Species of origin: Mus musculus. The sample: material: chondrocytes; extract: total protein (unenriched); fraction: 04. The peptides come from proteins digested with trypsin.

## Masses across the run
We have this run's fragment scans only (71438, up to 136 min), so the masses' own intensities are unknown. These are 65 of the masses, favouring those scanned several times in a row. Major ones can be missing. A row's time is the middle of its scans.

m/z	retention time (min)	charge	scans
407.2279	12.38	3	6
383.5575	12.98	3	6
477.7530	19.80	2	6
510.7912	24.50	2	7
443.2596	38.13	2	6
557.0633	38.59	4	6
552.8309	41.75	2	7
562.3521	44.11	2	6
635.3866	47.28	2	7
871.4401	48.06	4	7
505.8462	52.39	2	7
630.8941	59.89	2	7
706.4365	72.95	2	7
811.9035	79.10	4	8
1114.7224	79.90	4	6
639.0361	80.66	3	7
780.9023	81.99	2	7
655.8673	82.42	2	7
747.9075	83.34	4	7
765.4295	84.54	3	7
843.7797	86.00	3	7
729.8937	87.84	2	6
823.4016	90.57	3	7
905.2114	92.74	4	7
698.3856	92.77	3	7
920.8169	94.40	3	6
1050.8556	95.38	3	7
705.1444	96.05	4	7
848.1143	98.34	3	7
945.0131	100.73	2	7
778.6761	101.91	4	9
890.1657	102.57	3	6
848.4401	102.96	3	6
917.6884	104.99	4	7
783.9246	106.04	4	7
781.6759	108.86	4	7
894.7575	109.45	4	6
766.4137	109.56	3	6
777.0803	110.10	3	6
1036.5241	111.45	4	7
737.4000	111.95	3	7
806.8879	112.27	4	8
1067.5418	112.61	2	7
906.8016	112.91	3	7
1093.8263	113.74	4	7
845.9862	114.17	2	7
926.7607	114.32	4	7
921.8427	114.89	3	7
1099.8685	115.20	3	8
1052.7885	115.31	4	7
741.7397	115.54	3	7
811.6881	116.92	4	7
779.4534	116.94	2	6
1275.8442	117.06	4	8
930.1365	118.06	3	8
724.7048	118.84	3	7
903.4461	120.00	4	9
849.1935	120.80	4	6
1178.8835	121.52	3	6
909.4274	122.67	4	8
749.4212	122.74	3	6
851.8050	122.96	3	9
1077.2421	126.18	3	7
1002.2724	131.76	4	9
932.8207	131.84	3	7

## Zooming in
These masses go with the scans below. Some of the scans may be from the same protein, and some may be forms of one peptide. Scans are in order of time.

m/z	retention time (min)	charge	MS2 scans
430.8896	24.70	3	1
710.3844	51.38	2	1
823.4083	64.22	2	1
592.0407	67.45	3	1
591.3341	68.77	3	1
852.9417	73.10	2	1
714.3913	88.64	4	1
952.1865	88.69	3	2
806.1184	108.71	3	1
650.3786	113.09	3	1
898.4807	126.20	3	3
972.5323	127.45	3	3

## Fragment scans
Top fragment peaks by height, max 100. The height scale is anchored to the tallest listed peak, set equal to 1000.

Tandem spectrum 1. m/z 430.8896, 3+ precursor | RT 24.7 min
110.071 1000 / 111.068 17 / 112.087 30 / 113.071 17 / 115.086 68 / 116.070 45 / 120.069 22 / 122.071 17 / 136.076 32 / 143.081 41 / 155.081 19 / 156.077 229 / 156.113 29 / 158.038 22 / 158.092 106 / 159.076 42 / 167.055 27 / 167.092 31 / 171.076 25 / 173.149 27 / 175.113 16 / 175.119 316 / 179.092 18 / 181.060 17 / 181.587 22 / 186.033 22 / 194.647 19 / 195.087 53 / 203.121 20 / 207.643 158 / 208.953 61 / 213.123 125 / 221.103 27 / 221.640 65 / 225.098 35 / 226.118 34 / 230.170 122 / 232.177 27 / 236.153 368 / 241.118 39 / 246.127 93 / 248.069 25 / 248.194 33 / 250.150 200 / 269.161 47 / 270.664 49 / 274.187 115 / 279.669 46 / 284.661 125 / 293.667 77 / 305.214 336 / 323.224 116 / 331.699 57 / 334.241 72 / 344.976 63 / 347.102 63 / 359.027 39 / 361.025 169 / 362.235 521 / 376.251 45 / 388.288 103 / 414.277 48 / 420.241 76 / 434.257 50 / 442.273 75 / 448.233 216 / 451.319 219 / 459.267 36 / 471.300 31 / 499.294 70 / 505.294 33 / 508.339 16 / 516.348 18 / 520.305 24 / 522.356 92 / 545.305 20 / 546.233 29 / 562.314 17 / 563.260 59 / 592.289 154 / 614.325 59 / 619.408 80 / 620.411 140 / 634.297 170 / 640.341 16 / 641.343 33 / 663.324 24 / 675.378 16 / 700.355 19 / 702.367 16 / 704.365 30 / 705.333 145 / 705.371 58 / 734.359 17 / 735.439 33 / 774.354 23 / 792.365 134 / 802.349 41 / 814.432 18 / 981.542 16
Annotation: 175.119 = y1 +R, 448.233 = y3 +C[Carbamidomethyl]I, 563.260 = y4 +D, 634.297 = y5 +A, 705.333 = y6 +A, 792.365 = y7 +S, 362.235 = b1 +[TMTpro]-G, 499.294 = b2 +H, 250.150 = b2^2+, 293.667 = b3^2+ +S, 158.092 = y1-NH3, 546.233 = y4-NH3, 774.354 = y7-H2O, 284.661 = b3-H2O^2+, 334.241 = a1, 471.300 = a2, 115.086 = AA-CO internal, 143.081 = AA internal, 159.076 = SA internal, 225.098 = HS internal, 347.102 = ADC[Carbamidomethyl] internal, 110.071 = imm(H), 112.087 = imm(R-NH3), 305.214 = cleaved tag
ID: [TMTpro]-GHSAADC[Carbamidomethyl]IR
Confidence: 99%
Source protein: Pleckstrin homology domain-containing family H member 2 (Plekhh2, Q8C115)

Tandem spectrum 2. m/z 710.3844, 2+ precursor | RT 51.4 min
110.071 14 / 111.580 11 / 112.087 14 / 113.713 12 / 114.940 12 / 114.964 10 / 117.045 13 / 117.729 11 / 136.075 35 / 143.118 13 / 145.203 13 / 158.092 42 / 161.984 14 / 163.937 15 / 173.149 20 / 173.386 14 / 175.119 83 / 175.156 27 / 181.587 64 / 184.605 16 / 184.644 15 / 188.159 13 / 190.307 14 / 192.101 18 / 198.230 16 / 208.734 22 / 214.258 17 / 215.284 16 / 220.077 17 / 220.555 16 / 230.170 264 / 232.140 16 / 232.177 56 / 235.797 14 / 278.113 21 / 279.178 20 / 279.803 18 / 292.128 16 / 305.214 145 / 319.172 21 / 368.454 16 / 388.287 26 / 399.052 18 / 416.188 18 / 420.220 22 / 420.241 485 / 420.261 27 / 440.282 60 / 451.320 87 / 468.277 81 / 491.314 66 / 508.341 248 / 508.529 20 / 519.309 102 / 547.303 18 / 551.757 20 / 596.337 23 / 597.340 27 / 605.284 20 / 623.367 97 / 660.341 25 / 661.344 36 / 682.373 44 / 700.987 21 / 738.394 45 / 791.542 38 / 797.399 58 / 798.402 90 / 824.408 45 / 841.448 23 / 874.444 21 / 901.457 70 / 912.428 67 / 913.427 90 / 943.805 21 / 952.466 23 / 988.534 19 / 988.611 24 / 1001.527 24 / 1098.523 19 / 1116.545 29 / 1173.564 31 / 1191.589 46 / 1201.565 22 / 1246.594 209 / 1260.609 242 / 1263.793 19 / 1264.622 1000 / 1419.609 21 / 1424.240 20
Annotation: 451.320 = y1 +K[TMTpro], 508.341 = y2 +G, 623.367 = y3 +D, 738.394 = y4 +D, 901.457 = y5 +Y, 420.241 = b1 +[TMTpro]-D, 519.309 = b2 +V, 682.373 = b3 +Y, 797.399 = b4 +D, 912.428 = b5 +D, 491.314 = a2, 136.075 = imm(Y), 305.214 = cleaved tag
ID: [TMTpro]-DVYDDGK[TMTpro]
Confidence: 99%
Source protein: Ribosomal protein S6 kinase alpha-3 (Rps6ka3, P18654) (or a close relative)

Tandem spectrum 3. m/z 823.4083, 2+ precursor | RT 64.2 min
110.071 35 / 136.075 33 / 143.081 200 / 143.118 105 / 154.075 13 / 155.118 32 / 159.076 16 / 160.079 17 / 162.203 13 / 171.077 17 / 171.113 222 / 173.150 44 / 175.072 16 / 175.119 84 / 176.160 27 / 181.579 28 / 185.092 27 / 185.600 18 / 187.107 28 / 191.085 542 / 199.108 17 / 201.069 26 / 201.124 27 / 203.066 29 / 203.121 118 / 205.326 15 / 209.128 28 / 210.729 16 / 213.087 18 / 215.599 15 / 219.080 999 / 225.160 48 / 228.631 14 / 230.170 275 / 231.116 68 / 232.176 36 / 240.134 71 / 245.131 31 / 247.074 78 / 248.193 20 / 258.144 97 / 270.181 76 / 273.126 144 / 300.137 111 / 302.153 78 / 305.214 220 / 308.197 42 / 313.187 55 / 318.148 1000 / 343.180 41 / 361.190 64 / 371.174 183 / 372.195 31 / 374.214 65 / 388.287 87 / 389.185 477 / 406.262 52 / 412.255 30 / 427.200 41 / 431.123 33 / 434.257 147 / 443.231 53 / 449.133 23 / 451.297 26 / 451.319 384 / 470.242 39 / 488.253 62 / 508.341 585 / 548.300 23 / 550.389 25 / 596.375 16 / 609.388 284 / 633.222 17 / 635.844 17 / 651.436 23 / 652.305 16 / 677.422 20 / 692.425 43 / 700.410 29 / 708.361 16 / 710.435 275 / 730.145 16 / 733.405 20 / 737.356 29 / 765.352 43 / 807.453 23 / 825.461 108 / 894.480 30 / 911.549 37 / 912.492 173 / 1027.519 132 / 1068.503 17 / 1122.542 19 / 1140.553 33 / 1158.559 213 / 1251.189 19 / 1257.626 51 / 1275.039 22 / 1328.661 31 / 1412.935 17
Annotation: 451.319 = y1 +K[TMTpro], 508.341 = y2 +G, 609.388 = y3 +T, 710.435 = y4 +T, 825.461 = y5 +D, 912.492 = y6 +S, 1027.519 = y7 +D, 1158.559 = y8 +M, 1257.626 = y9 +V, 1328.661 = y10 +A, 219.080 = b2 +SM, 318.148 = b3 +V, 389.185 = b4 +A, 488.253 = b5 +V, 692.425 = y4-H2O, 807.453 = y5-H2O, 894.480 = y6-H2O, 1140.553 = y8-H2O, 201.069 = b2-H2O, 300.137 = b3-H2O, 371.174 = b4-H2O, 470.242 = b5-H2O, 191.085 = a2, 361.190 = a4, 143.118 = VA-CO internal, 159.076 = TG internal, 171.113 = VA internal, 175.072 = DS-CO internal, 203.066 = DS internal, 203.121 = MV-CO internal, 231.116 = MV internal, 247.074 = MD internal, 270.181 = VAV internal, 302.153 = MVA internal, 449.133 = MDSD internal, 305.214 = cleaved tag
ID: SMVAVMDSDTTGK[TMTpro]
Confidence: 99%
Source protein: Calpain small subunit 1 (Capns1, O88456)

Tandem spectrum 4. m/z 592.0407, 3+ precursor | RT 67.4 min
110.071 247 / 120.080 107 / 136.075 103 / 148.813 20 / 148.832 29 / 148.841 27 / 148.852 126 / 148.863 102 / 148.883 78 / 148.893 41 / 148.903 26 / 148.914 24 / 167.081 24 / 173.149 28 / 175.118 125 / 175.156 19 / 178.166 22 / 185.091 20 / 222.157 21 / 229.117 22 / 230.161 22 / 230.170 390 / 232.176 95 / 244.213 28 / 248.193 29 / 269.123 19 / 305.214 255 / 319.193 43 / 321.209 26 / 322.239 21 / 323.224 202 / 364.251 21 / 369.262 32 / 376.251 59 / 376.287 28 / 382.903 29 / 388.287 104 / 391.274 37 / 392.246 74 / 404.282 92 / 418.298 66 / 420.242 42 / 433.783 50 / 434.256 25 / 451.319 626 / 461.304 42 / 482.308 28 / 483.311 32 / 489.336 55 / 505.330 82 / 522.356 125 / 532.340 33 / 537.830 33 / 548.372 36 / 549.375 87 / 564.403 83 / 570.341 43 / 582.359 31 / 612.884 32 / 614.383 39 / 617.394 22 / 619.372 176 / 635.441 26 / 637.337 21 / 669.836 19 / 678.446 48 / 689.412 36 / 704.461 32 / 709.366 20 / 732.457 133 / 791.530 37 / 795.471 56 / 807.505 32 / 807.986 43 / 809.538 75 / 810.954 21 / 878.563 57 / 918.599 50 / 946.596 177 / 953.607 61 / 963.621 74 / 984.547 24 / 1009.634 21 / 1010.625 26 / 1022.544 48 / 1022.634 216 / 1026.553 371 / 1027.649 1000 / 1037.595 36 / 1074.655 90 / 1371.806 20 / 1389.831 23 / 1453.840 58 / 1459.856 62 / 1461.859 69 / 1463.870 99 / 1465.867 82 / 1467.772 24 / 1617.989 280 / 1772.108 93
Annotation: 451.319 = y1 +K[TMTpro], 522.356 = y2 +A, 635.441 = y3 +I, 795.471 = y4 +C[Carbamidomethyl], 1037.595 = y6 +EI, 369.262 = b1^2+ +[TMTpro]-K[TMTpro], 433.783 = b2^2+ +E, 570.341 = b4^2+ +IC[Carbamidomethyl], 505.330 = y2-NH3, 305.214 = cleaved tag
ID: [TMTpro]-K[TMTpro]EIC[Carbamidomethyl]IAK[TMTpro]
Confidence: 90%
Source protein: Junction-mediating and -regulatory protein (Jmy, Q9QXM1)

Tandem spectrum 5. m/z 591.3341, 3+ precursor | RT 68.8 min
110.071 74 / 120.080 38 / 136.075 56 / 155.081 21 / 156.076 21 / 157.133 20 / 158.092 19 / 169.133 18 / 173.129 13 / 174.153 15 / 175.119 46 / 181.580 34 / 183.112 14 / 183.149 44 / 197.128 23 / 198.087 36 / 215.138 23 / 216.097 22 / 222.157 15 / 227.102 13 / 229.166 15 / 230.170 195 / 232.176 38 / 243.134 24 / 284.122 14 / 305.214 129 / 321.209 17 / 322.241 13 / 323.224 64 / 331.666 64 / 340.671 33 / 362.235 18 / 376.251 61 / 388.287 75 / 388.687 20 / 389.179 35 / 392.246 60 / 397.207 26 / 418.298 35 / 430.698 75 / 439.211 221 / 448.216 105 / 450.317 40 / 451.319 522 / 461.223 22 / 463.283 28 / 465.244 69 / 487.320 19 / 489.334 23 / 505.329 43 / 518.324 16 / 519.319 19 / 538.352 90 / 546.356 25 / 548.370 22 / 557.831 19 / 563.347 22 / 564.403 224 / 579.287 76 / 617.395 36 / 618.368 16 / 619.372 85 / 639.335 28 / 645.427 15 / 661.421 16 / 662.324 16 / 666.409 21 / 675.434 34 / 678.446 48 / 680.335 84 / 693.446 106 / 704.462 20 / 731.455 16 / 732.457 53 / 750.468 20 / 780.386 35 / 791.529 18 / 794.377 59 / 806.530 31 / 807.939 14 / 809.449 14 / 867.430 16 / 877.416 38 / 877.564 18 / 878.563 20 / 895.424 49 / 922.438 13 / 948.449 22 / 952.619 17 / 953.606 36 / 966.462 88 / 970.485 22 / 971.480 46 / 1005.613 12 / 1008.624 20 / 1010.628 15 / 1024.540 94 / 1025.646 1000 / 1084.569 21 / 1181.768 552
Annotation: 451.319 = y1 +K[TMTpro], 564.403 = y2 +L, 693.446 = y3 +E, 806.530 = y4 +I, 877.564 = y5 +A, 465.244 = b1 +[TMTpro]-C[Carbamidomethyl], 579.287 = b2 +N, 680.335 = b3 +T, 794.377 = b4 +N, 895.424 = b5 +T, 966.462 = b6 +A, 675.434 = y3-H2O, 662.324 = b3-H2O, 877.416 = b5-H2O, 948.449 = b6-H2O, 867.430 = a5, 305.214 = cleaved tag
ID: [TMTpro]-C[Carbamidomethyl]NTNTAIELK[TMTpro]
Confidence: 99%
Source protein: Histone acetyltransferase type B catalytic subunit (Hat1, Q8BY71)

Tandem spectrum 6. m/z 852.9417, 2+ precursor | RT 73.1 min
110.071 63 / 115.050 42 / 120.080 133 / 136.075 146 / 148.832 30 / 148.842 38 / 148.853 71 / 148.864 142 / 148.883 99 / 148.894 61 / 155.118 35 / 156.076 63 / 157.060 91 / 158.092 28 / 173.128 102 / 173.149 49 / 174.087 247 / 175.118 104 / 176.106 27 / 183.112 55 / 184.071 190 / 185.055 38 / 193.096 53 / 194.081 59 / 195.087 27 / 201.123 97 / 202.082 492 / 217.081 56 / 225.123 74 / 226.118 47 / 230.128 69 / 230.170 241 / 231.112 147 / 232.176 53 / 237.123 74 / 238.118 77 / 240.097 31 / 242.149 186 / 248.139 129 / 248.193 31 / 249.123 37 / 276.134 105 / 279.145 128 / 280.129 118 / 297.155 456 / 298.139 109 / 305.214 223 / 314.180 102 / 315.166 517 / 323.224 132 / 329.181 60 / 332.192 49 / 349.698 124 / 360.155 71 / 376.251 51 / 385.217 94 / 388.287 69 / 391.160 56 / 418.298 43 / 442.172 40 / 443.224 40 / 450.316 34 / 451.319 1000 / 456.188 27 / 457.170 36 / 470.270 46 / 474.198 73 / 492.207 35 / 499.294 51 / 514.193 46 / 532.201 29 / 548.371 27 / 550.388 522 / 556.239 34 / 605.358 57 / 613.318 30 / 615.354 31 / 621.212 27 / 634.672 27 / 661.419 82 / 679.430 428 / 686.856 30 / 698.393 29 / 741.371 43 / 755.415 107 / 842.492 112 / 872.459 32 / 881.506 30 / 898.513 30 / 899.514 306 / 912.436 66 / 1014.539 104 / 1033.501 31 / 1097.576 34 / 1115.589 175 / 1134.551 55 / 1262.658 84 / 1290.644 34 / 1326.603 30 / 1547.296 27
Annotation: 451.319 = y1 +K[TMTpro], 550.388 = y2 +V, 679.430 = y3 +E, 842.492 = y4 +Y, 899.514 = y5 +G, 1014.539 = y6 +D, 1115.589 = y7 +T, 1262.658 = y8 +F, 202.082 = b2 +NS, 315.166 = b3 +I, 443.224 = b4 +Q, 661.419 = y3-H2O, 881.506 = y5-H2O, 1097.576 = y7-H2O, 686.856 = y9-H2O^2+, 184.071 = b2-H2O, 185.055 = b2-NH3, 297.155 = b3-H2O, 298.139 = b3-NH3, 174.087 = a2, 173.128 = SI-CO internal, 183.112 = SI-H2O internal, 201.123 = SI internal, 217.081 = TD internal, 231.112 = FT-H2O internal, 242.149 = IQ internal, 248.139 = QF-CO internal, 249.123 = FT internal, 276.134 = QF internal, 329.181 = SIQ internal, 492.207 = QFTD internal, 120.080 = imm(F), 136.075 = imm(Y), 305.214 = cleaved tag
ID: NSIQFTDGYEVK[TMTpro]
Confidence: 99%
Source protein: Ribosomal protein S6 kinase alpha-3 (Rps6ka3, P18654)

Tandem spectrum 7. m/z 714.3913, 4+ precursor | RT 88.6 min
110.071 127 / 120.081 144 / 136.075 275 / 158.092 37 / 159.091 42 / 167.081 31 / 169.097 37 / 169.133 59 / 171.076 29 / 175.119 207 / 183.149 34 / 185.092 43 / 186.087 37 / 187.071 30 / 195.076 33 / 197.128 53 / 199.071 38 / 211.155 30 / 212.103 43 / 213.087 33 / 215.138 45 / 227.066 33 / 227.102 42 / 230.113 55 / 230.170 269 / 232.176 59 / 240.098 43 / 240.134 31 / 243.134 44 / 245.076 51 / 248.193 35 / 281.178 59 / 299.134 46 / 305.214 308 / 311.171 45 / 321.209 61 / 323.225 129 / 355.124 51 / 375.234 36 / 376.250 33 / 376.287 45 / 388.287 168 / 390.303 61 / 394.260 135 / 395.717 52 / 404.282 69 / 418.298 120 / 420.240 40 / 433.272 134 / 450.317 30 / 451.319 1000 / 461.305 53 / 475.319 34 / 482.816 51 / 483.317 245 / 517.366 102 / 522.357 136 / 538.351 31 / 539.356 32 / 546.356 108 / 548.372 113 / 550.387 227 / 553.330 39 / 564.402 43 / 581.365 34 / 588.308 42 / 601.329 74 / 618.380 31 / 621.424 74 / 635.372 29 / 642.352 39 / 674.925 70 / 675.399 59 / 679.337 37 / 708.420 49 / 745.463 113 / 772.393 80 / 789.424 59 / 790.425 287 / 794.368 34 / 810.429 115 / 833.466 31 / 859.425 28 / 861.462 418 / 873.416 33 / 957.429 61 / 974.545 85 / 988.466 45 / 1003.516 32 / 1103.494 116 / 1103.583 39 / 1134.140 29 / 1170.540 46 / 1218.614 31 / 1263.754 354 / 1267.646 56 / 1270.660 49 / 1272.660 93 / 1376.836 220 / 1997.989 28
Annotation: 175.119 = y1 +R, 375.234 = y3 +SI, 601.329 = y5 +PE, 772.393 = y7 +GN, 859.425 = y8 +S, 988.466 = y9 +E, 1103.494 = y10 +D, 420.240 = b1 +[TMTpro]-D, 483.317 = b3^2+ +LK[TMTpro], 1263.754 = b6 +PSN, 1376.836 = b7 +I, 745.463 = b8^2+ +L, 158.092 = y1-NH3, 299.134 = PSN internal, 136.075 = imm(Y), 305.214 = cleaved tag
ID: [TMTpro]-DLK[TMTpro]PSNILYVDESGNPESIR
Confidence: 99%
Source protein: Ribosomal protein S6 kinase alpha-3 (Rps6ka3, P18654)

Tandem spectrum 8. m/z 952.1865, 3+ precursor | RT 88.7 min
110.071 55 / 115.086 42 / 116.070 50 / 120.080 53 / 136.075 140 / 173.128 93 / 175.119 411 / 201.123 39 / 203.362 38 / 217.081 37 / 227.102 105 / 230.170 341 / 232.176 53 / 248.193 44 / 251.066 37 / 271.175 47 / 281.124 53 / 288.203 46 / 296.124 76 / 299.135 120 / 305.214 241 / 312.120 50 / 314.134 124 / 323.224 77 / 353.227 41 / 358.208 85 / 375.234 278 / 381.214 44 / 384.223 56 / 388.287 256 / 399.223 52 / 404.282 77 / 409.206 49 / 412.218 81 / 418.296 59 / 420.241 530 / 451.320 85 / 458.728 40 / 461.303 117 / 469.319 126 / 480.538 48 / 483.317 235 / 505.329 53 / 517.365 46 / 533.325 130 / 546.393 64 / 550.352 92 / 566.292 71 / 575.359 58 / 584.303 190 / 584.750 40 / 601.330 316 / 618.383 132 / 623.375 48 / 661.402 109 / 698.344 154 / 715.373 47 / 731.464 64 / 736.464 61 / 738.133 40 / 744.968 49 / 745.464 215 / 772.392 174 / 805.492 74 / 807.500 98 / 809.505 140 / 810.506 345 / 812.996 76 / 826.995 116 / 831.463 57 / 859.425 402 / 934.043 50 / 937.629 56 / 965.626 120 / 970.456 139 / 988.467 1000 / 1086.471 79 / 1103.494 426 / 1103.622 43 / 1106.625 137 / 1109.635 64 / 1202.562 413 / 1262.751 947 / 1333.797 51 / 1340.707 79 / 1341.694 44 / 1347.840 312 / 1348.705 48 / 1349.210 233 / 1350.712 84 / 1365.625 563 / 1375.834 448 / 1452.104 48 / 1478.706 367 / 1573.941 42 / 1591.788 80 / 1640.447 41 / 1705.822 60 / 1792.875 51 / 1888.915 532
The same neutral mass as scan 7, in a different charge state and at about the same time. The peaks in common include that scan's b8^2+, y1, y3, y5, y7, y8, y9 and y10.
Annotation: 175.119 = y1 +R, 288.203 = y2 +I, 375.234 = y3 +S, 601.330 = y5 +PE, 715.373 = y6 +N, 772.392 = y7 +G, 859.425 = y8 +S, 988.467 = y9 +E, 1103.494 = y10 +D, 1202.562 = y11 +V, 1365.625 = y12 +Y, 1478.706 = y13 +L, 1591.788 = y14 +I, 1705.822 = y15 +N, 1792.875 = y16 +S, 420.241 = b1 +[TMTpro]-D, 533.325 = b2 +L, 965.626 = b3 +K[TMTpro], 483.317 = b3^2+, 575.359 = b5^2+ +PS, 745.464 = b8^2+ +NIL, 826.995 = b9^2+ +Y, 934.043 = b11^2+ +VD, 1340.707 = b19^2+, 271.175 = y2-NH3, 358.208 = y3-NH3, 584.303 = y5-NH3, 698.344 = y6-NH3, 970.456 = y9-H2O, 1086.471 = y10-NH3, 623.375 = b6-H2O^2+, 736.464 = b8-H2O^2+, 505.329 = a2, 937.629 = a3, 173.128 = SI-CO internal, 201.123 = SI internal, 217.081 = ES internal, 227.102 = PE internal, 281.124 = PSN-H2O internal, 296.124 = PES-H2O internal, 299.135 = PSN internal, 314.134 = PES internal, 412.218 = PSNI internal, 546.393 = LK[TMTpro] internal, 136.075 = imm(Y), 305.214 = cleaved tag
ID: [TMTpro]-DLK[TMTpro]PSNILYVDESGNPESIR
Confidence: 99%
Source protein: Ribosomal protein S6 kinase alpha-3 (Rps6ka3, P18654)

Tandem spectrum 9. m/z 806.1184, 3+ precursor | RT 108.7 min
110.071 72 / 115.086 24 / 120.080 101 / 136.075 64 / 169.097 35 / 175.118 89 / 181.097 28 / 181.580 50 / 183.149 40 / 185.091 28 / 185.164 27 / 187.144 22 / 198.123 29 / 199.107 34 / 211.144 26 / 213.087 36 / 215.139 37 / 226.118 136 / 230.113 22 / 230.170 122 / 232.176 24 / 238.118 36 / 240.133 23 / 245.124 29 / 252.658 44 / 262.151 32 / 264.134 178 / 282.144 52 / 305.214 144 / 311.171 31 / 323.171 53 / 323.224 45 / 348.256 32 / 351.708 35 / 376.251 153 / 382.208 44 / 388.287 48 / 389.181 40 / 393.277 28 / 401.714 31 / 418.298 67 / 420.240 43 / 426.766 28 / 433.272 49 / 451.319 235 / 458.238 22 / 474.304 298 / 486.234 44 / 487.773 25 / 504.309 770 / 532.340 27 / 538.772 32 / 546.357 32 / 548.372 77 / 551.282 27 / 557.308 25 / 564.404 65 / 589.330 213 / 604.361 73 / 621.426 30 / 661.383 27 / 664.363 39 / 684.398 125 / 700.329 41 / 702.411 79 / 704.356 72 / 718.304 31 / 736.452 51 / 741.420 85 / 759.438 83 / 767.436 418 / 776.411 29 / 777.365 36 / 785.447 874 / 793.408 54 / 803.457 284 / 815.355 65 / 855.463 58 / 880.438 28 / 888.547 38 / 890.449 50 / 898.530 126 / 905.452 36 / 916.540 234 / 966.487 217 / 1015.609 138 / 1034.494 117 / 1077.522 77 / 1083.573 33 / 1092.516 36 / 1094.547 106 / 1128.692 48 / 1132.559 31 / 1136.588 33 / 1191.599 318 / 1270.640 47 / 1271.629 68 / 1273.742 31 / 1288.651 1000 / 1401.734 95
Annotation: 175.118 = y1 +R, 262.151 = y2 +S, 474.304 = y4 +VI, 589.330 = y5 +D, 704.356 = y6 +D, 966.487 = y8 +YV, 1094.547 = y9 +Q, 1191.599 = y10 +P, 1288.651 = y11 +P, 1401.734 = y12 +L, 376.251 = b1 +[TMTpro]-A, 504.309 = b2 +Q, 702.411 = b4 +PT, 803.457 = b5 +T, 916.540 = b6 +L, 1015.609 = b7 +V, 1128.692 = b8 +L, 245.124 = y2-NH3, 1077.522 = y9-NH3, 538.772 = y9-H2O^2+, 1270.640 = y11-H2O, 1271.629 = y11-NH3, 684.398 = b4-H2O, 785.447 = b5-H2O, 898.530 = b6-H2O, 348.256 = a1, 888.547 = a6, 181.097 = PT-H2O internal, 183.149 = LP-CO internal, 187.144 = TL-CO internal, 198.123 = QP-CO internal, 199.107 = PT internal, 211.144 = LP internal, 215.139 = TL internal, 226.118 = QP internal, 323.171 = PPQ internal, 389.181 = PQY internal, 486.234 = PPQY internal, 700.329 = PPQYVD internal, 718.304 = PQYVDD internal, 136.075 = imm(Y), 305.214 = cleaved tag
ID: [TMTpro]-AQPTTLVLPPQYVDDVISR
Confidence: 99%
Source protein: Mediator of RNA polymerase II transcription subunit 27 (Med27, Q9DB40)
Likely also present: [TMTpro]-QLDDEEVSEFALDGLK[TMTpro], charge 3, m/z 806.10; its peaks: 451.319 = y1, 546.357 = b2, 564.404 = y2, 621.426 = y3, 661.383 = b3, 736.452 = y4, 776.411 = b4, 905.452 = b5, 1034.494 = b6

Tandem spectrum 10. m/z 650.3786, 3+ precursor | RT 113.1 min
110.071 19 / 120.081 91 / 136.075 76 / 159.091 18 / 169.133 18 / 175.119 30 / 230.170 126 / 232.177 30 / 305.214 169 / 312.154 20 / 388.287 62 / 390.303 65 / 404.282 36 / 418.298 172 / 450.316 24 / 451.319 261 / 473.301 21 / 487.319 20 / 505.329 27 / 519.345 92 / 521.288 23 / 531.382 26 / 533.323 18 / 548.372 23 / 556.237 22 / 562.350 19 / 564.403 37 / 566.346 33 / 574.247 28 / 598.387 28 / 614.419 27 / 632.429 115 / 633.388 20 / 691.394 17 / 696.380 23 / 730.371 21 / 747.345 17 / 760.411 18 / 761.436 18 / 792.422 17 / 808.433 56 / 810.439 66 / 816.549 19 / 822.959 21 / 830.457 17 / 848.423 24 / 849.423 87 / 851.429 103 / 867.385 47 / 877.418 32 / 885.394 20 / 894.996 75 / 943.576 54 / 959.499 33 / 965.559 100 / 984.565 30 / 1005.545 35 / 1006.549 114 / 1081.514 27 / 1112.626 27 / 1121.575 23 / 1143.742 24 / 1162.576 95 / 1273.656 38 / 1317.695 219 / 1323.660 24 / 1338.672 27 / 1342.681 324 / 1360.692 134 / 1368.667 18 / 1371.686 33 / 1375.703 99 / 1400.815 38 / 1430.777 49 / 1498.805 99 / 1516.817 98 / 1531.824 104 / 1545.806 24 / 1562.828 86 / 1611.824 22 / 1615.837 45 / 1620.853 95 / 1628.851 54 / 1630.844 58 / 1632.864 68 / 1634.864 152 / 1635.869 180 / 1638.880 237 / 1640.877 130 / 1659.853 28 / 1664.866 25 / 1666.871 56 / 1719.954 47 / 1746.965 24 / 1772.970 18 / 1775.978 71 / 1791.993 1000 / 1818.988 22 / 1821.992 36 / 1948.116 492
Annotation: nothing assigned
ID: unidentified

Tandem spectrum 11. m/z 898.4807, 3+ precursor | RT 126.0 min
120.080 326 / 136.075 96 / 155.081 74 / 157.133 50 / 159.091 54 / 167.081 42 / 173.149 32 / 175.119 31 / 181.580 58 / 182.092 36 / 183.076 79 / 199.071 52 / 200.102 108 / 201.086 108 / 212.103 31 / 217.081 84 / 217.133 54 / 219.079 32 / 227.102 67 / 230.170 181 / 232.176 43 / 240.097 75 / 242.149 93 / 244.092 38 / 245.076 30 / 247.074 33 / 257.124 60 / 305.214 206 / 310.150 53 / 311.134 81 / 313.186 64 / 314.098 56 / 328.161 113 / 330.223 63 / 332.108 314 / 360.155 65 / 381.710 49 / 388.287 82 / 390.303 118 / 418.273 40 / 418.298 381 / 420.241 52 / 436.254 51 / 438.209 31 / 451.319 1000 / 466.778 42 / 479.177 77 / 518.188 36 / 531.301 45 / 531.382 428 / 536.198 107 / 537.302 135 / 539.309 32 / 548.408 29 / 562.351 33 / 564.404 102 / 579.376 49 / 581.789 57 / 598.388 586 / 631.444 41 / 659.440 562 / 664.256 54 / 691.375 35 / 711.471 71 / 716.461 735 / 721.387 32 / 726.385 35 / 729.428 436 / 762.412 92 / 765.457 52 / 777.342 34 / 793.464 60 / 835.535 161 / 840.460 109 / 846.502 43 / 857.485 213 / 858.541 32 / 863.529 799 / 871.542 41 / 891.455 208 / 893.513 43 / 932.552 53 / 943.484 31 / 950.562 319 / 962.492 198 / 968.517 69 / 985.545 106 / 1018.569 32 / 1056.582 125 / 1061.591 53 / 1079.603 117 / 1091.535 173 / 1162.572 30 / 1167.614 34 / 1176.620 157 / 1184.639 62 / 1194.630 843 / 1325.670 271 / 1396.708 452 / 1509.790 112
Annotation: 451.319 = y1 +K[TMTpro], 598.388 = y2 +F, 729.428 = y3 +M, 857.485 = y4 +Q, 985.545 = y5 +Q, 1056.582 = y6 +A, 1184.639 = y7 +Q, 418.298 = b1 +[TMTpro]-L, 531.382 = b2 +L, 659.440 = b3 +Q, 716.461 = b4 +G, 863.529 = b5 +F, 950.562 = b6 +S, 1079.603 = b7 +E, 1194.630 = b8 +D, 1325.670 = b9 +M, 1396.708 = b10 +A, 1509.790 = b11 +I, 840.460 = y4-NH3, 968.517 = y5-NH3, 1167.614 = y7-NH3, 846.502 = b5-NH3, 932.552 = b6-H2O, 1061.591 = b7-H2O, 1176.620 = b8-H2O, 390.303 = a1, 631.444 = a3, 835.535 = a5, 199.071 = SE-H2O internal, 200.102 = QA internal, 217.081 = SE internal, 219.079 = DM-CO internal, 242.149 = LQ internal, 245.076 = ED internal, 247.074 = DM internal, 257.124 = QQ internal, 313.186 = AIQ internal, 314.098 = SED-H2O internal, 328.161 = QAQ internal, 332.108 = SED internal, 479.177 = FSED internal, 120.080 = imm(F), 305.214 = cleaved tag
ID: [TMTpro]-LLQGFSEDMAIQAQQMFK[TMTpro]
Confidence: 99%
Source protein: Histone acetyltransferase type B catalytic subunit (Hat1, Q8BY71)

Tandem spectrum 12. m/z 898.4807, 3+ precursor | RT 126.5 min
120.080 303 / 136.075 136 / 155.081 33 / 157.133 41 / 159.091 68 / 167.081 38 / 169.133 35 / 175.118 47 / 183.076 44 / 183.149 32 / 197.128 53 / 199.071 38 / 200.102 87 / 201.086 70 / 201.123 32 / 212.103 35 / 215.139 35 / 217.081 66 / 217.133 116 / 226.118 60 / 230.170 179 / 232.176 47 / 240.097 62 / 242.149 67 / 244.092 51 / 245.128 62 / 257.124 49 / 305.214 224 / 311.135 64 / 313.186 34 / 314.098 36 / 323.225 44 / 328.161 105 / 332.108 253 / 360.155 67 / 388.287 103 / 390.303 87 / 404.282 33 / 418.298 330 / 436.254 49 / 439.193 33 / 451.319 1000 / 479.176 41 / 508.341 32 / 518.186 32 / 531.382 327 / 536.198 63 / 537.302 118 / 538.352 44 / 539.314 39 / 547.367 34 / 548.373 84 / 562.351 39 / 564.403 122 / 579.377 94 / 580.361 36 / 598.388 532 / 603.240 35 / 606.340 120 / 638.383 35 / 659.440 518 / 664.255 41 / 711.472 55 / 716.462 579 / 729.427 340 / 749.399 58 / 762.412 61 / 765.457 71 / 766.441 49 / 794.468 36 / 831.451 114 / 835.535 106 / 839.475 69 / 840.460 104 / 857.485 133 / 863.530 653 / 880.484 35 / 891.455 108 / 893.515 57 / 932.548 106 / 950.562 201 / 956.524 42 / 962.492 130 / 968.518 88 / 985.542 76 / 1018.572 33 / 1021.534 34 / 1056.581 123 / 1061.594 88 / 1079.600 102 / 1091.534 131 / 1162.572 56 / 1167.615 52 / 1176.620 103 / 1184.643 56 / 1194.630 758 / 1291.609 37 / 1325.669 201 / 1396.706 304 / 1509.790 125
Same precursor as scan 11. Recurring here: that scan's b11, y1, y2, y3, y4, y5, y6 and y7.
Annotation: 451.319 = y1 +K[TMTpro], 598.388 = y2 +F, 729.427 = y3 +M, 857.485 = y4 +Q, 985.542 = y5 +Q, 1056.581 = y6 +A, 1184.643 = y7 +Q, 418.298 = b1 +[TMTpro]-L, 531.382 = b2 +L, 659.440 = b3 +Q, 716.462 = b4 +G, 863.530 = b5 +F, 950.562 = b6 +S, 1079.600 = b7 +E, 1194.630 = b8 +D, 1325.669 = b9 +M, 1396.706 = b10 +A, 1509.790 = b11 +I, 839.475 = y4-H2O, 840.460 = y4-NH3, 968.518 = y5-NH3, 1167.615 = y7-NH3, 932.548 = b6-H2O, 1061.594 = b7-H2O, 1176.620 = b8-H2O, 390.303 = a1, 835.535 = a5, 199.071 = SE-H2O internal, 200.102 = QA internal, 217.081 = SE internal, 242.149 = LQ internal, 257.124 = QQ internal, 313.186 = AIQ internal, 314.098 = SED-H2O internal, 328.161 = QAQ internal, 332.108 = SED internal, 479.176 = FSED internal, 120.080 = imm(F), 305.214 = cleaved tag
ID: [TMTpro]-LLQGFSEDMAIQAQQMFK[TMTpro]
Confidence: 99%
Source protein: Histone acetyltransferase type B catalytic subunit (Hat1, Q8BY71)

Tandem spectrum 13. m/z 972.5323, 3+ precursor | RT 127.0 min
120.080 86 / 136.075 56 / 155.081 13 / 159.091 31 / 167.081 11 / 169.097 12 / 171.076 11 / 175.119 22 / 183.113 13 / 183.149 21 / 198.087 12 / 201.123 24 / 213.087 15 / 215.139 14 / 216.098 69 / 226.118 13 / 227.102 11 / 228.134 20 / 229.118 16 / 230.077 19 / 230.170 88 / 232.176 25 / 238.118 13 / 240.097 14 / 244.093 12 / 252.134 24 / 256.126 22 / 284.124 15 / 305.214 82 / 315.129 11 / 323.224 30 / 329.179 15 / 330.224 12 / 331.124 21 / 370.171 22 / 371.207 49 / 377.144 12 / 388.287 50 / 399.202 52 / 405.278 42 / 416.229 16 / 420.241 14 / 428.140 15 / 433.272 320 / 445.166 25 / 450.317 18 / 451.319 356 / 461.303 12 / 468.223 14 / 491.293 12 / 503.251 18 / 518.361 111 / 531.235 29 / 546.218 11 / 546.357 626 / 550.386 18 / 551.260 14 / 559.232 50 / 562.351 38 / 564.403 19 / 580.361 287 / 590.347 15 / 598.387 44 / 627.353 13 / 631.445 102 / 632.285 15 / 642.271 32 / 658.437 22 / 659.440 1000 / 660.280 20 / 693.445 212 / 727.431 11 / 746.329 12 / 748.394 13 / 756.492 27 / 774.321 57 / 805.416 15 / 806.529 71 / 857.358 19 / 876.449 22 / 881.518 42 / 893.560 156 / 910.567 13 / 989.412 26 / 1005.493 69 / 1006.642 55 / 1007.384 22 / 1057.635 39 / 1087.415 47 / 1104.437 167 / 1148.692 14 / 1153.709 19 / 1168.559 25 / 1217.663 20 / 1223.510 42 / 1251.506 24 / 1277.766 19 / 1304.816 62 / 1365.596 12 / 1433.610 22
Annotation: 451.319 = y1 +K[TMTpro], 580.361 = y2 +E, 693.445 = y3 +L, 806.529 = y4 +L, 893.560 = y5 +S, 1006.642 = y6 +L, 1153.709 = y7 +F, 433.272 = b1 +[TMTpro]-Q, 546.357 = b2 +I, 659.440 = b3 +I, 756.492 = b4 +P, 910.567 = b6 +PG, 1057.635 = b7 +F, 1217.663 = b8 +C[Carbamidomethyl], 562.351 = y2-H2O, 405.278 = a1, 518.361 = a2, 631.445 = a3, 155.081 = PG internal, 183.113 = LS-H2O internal, 198.087 = TN-H2O internal, 201.123 = LS internal, 216.098 = TN internal, 230.077 = ND internal, 252.134 = PPG internal, 331.124 = TND internal, 377.144 = NDF internal, 399.202 = PPGF internal, 445.166 = NTND internal, 559.232 = PPGFC[Carbamidomethyl] internal, 660.280 = PPGFC[Carbamidomethyl]T internal, 120.080 = imm(F), 305.214 = cleaved tag
ID: [TMTpro]-QIIPPGFC[Carbamidomethyl]TNTNDFLSLLEK[TMTpro]
Confidence: 99%
Source protein: Histone acetyltransferase type B catalytic subunit (Hat1, Q8BY71)

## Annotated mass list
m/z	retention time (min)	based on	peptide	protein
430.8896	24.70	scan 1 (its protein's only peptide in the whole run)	[TMTpro]-GHSAADC[Carbamidomethyl]IR	Plekhh2 (rests on one peptide)
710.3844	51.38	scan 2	[TMTpro]-DVYDDGK[TMTpro]	Rps6ka3 (or a close relative)
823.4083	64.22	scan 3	SMVAVMDSDTTGK[TMTpro]	Capns1
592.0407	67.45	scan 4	[TMTpro]-K[TMTpro]EIC[Carbamidomethyl]IAK[TMTpro]	Jmy
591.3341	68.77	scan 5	[TMTpro]-C[Carbamidomethyl]NTNTAIELK[TMTpro]	Hat1
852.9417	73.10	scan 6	NSIQFTDGYEVK[TMTpro]	Rps6ka3
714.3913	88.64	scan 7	[TMTpro]-DLK[TMTpro]PSNILYVDESGNPESIR	Rps6ka3
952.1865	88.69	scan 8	[TMTpro]-DLK[TMTpro]PSNILYVDESGNPESIR	Rps6ka3
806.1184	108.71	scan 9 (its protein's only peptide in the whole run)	[TMTpro]-AQPTTLVLPPQYVDDVISR	Med27 (rests on one peptide)
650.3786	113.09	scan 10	not assigned	-
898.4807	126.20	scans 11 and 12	[TMTpro]-LLQGFSEDMAIQAQQMFK[TMTpro]	Hat1
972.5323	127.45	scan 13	[TMTpro]-QIIPPGFC[Carbamidomethyl]TNTNDFLSLLEK[TMTpro]	Hat1

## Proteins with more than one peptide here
- Scans 2, 6, 7 and 8: 3 peptides of Ribosomal protein S6 kinase alpha-3 (Rps6ka3, P18654). These scans cover residues 414-425, 481-487 and 539-558 of its 740 residues. 1 of the peptides could also come from a close relative.
- Scans 5, 11, 12 and 13: 3 peptides of Histone acetyltransferase type B catalytic subunit (Hat1, Q8BY71). These scans cover residues 24-33, 110-129 and 302-319 of its 416 residues.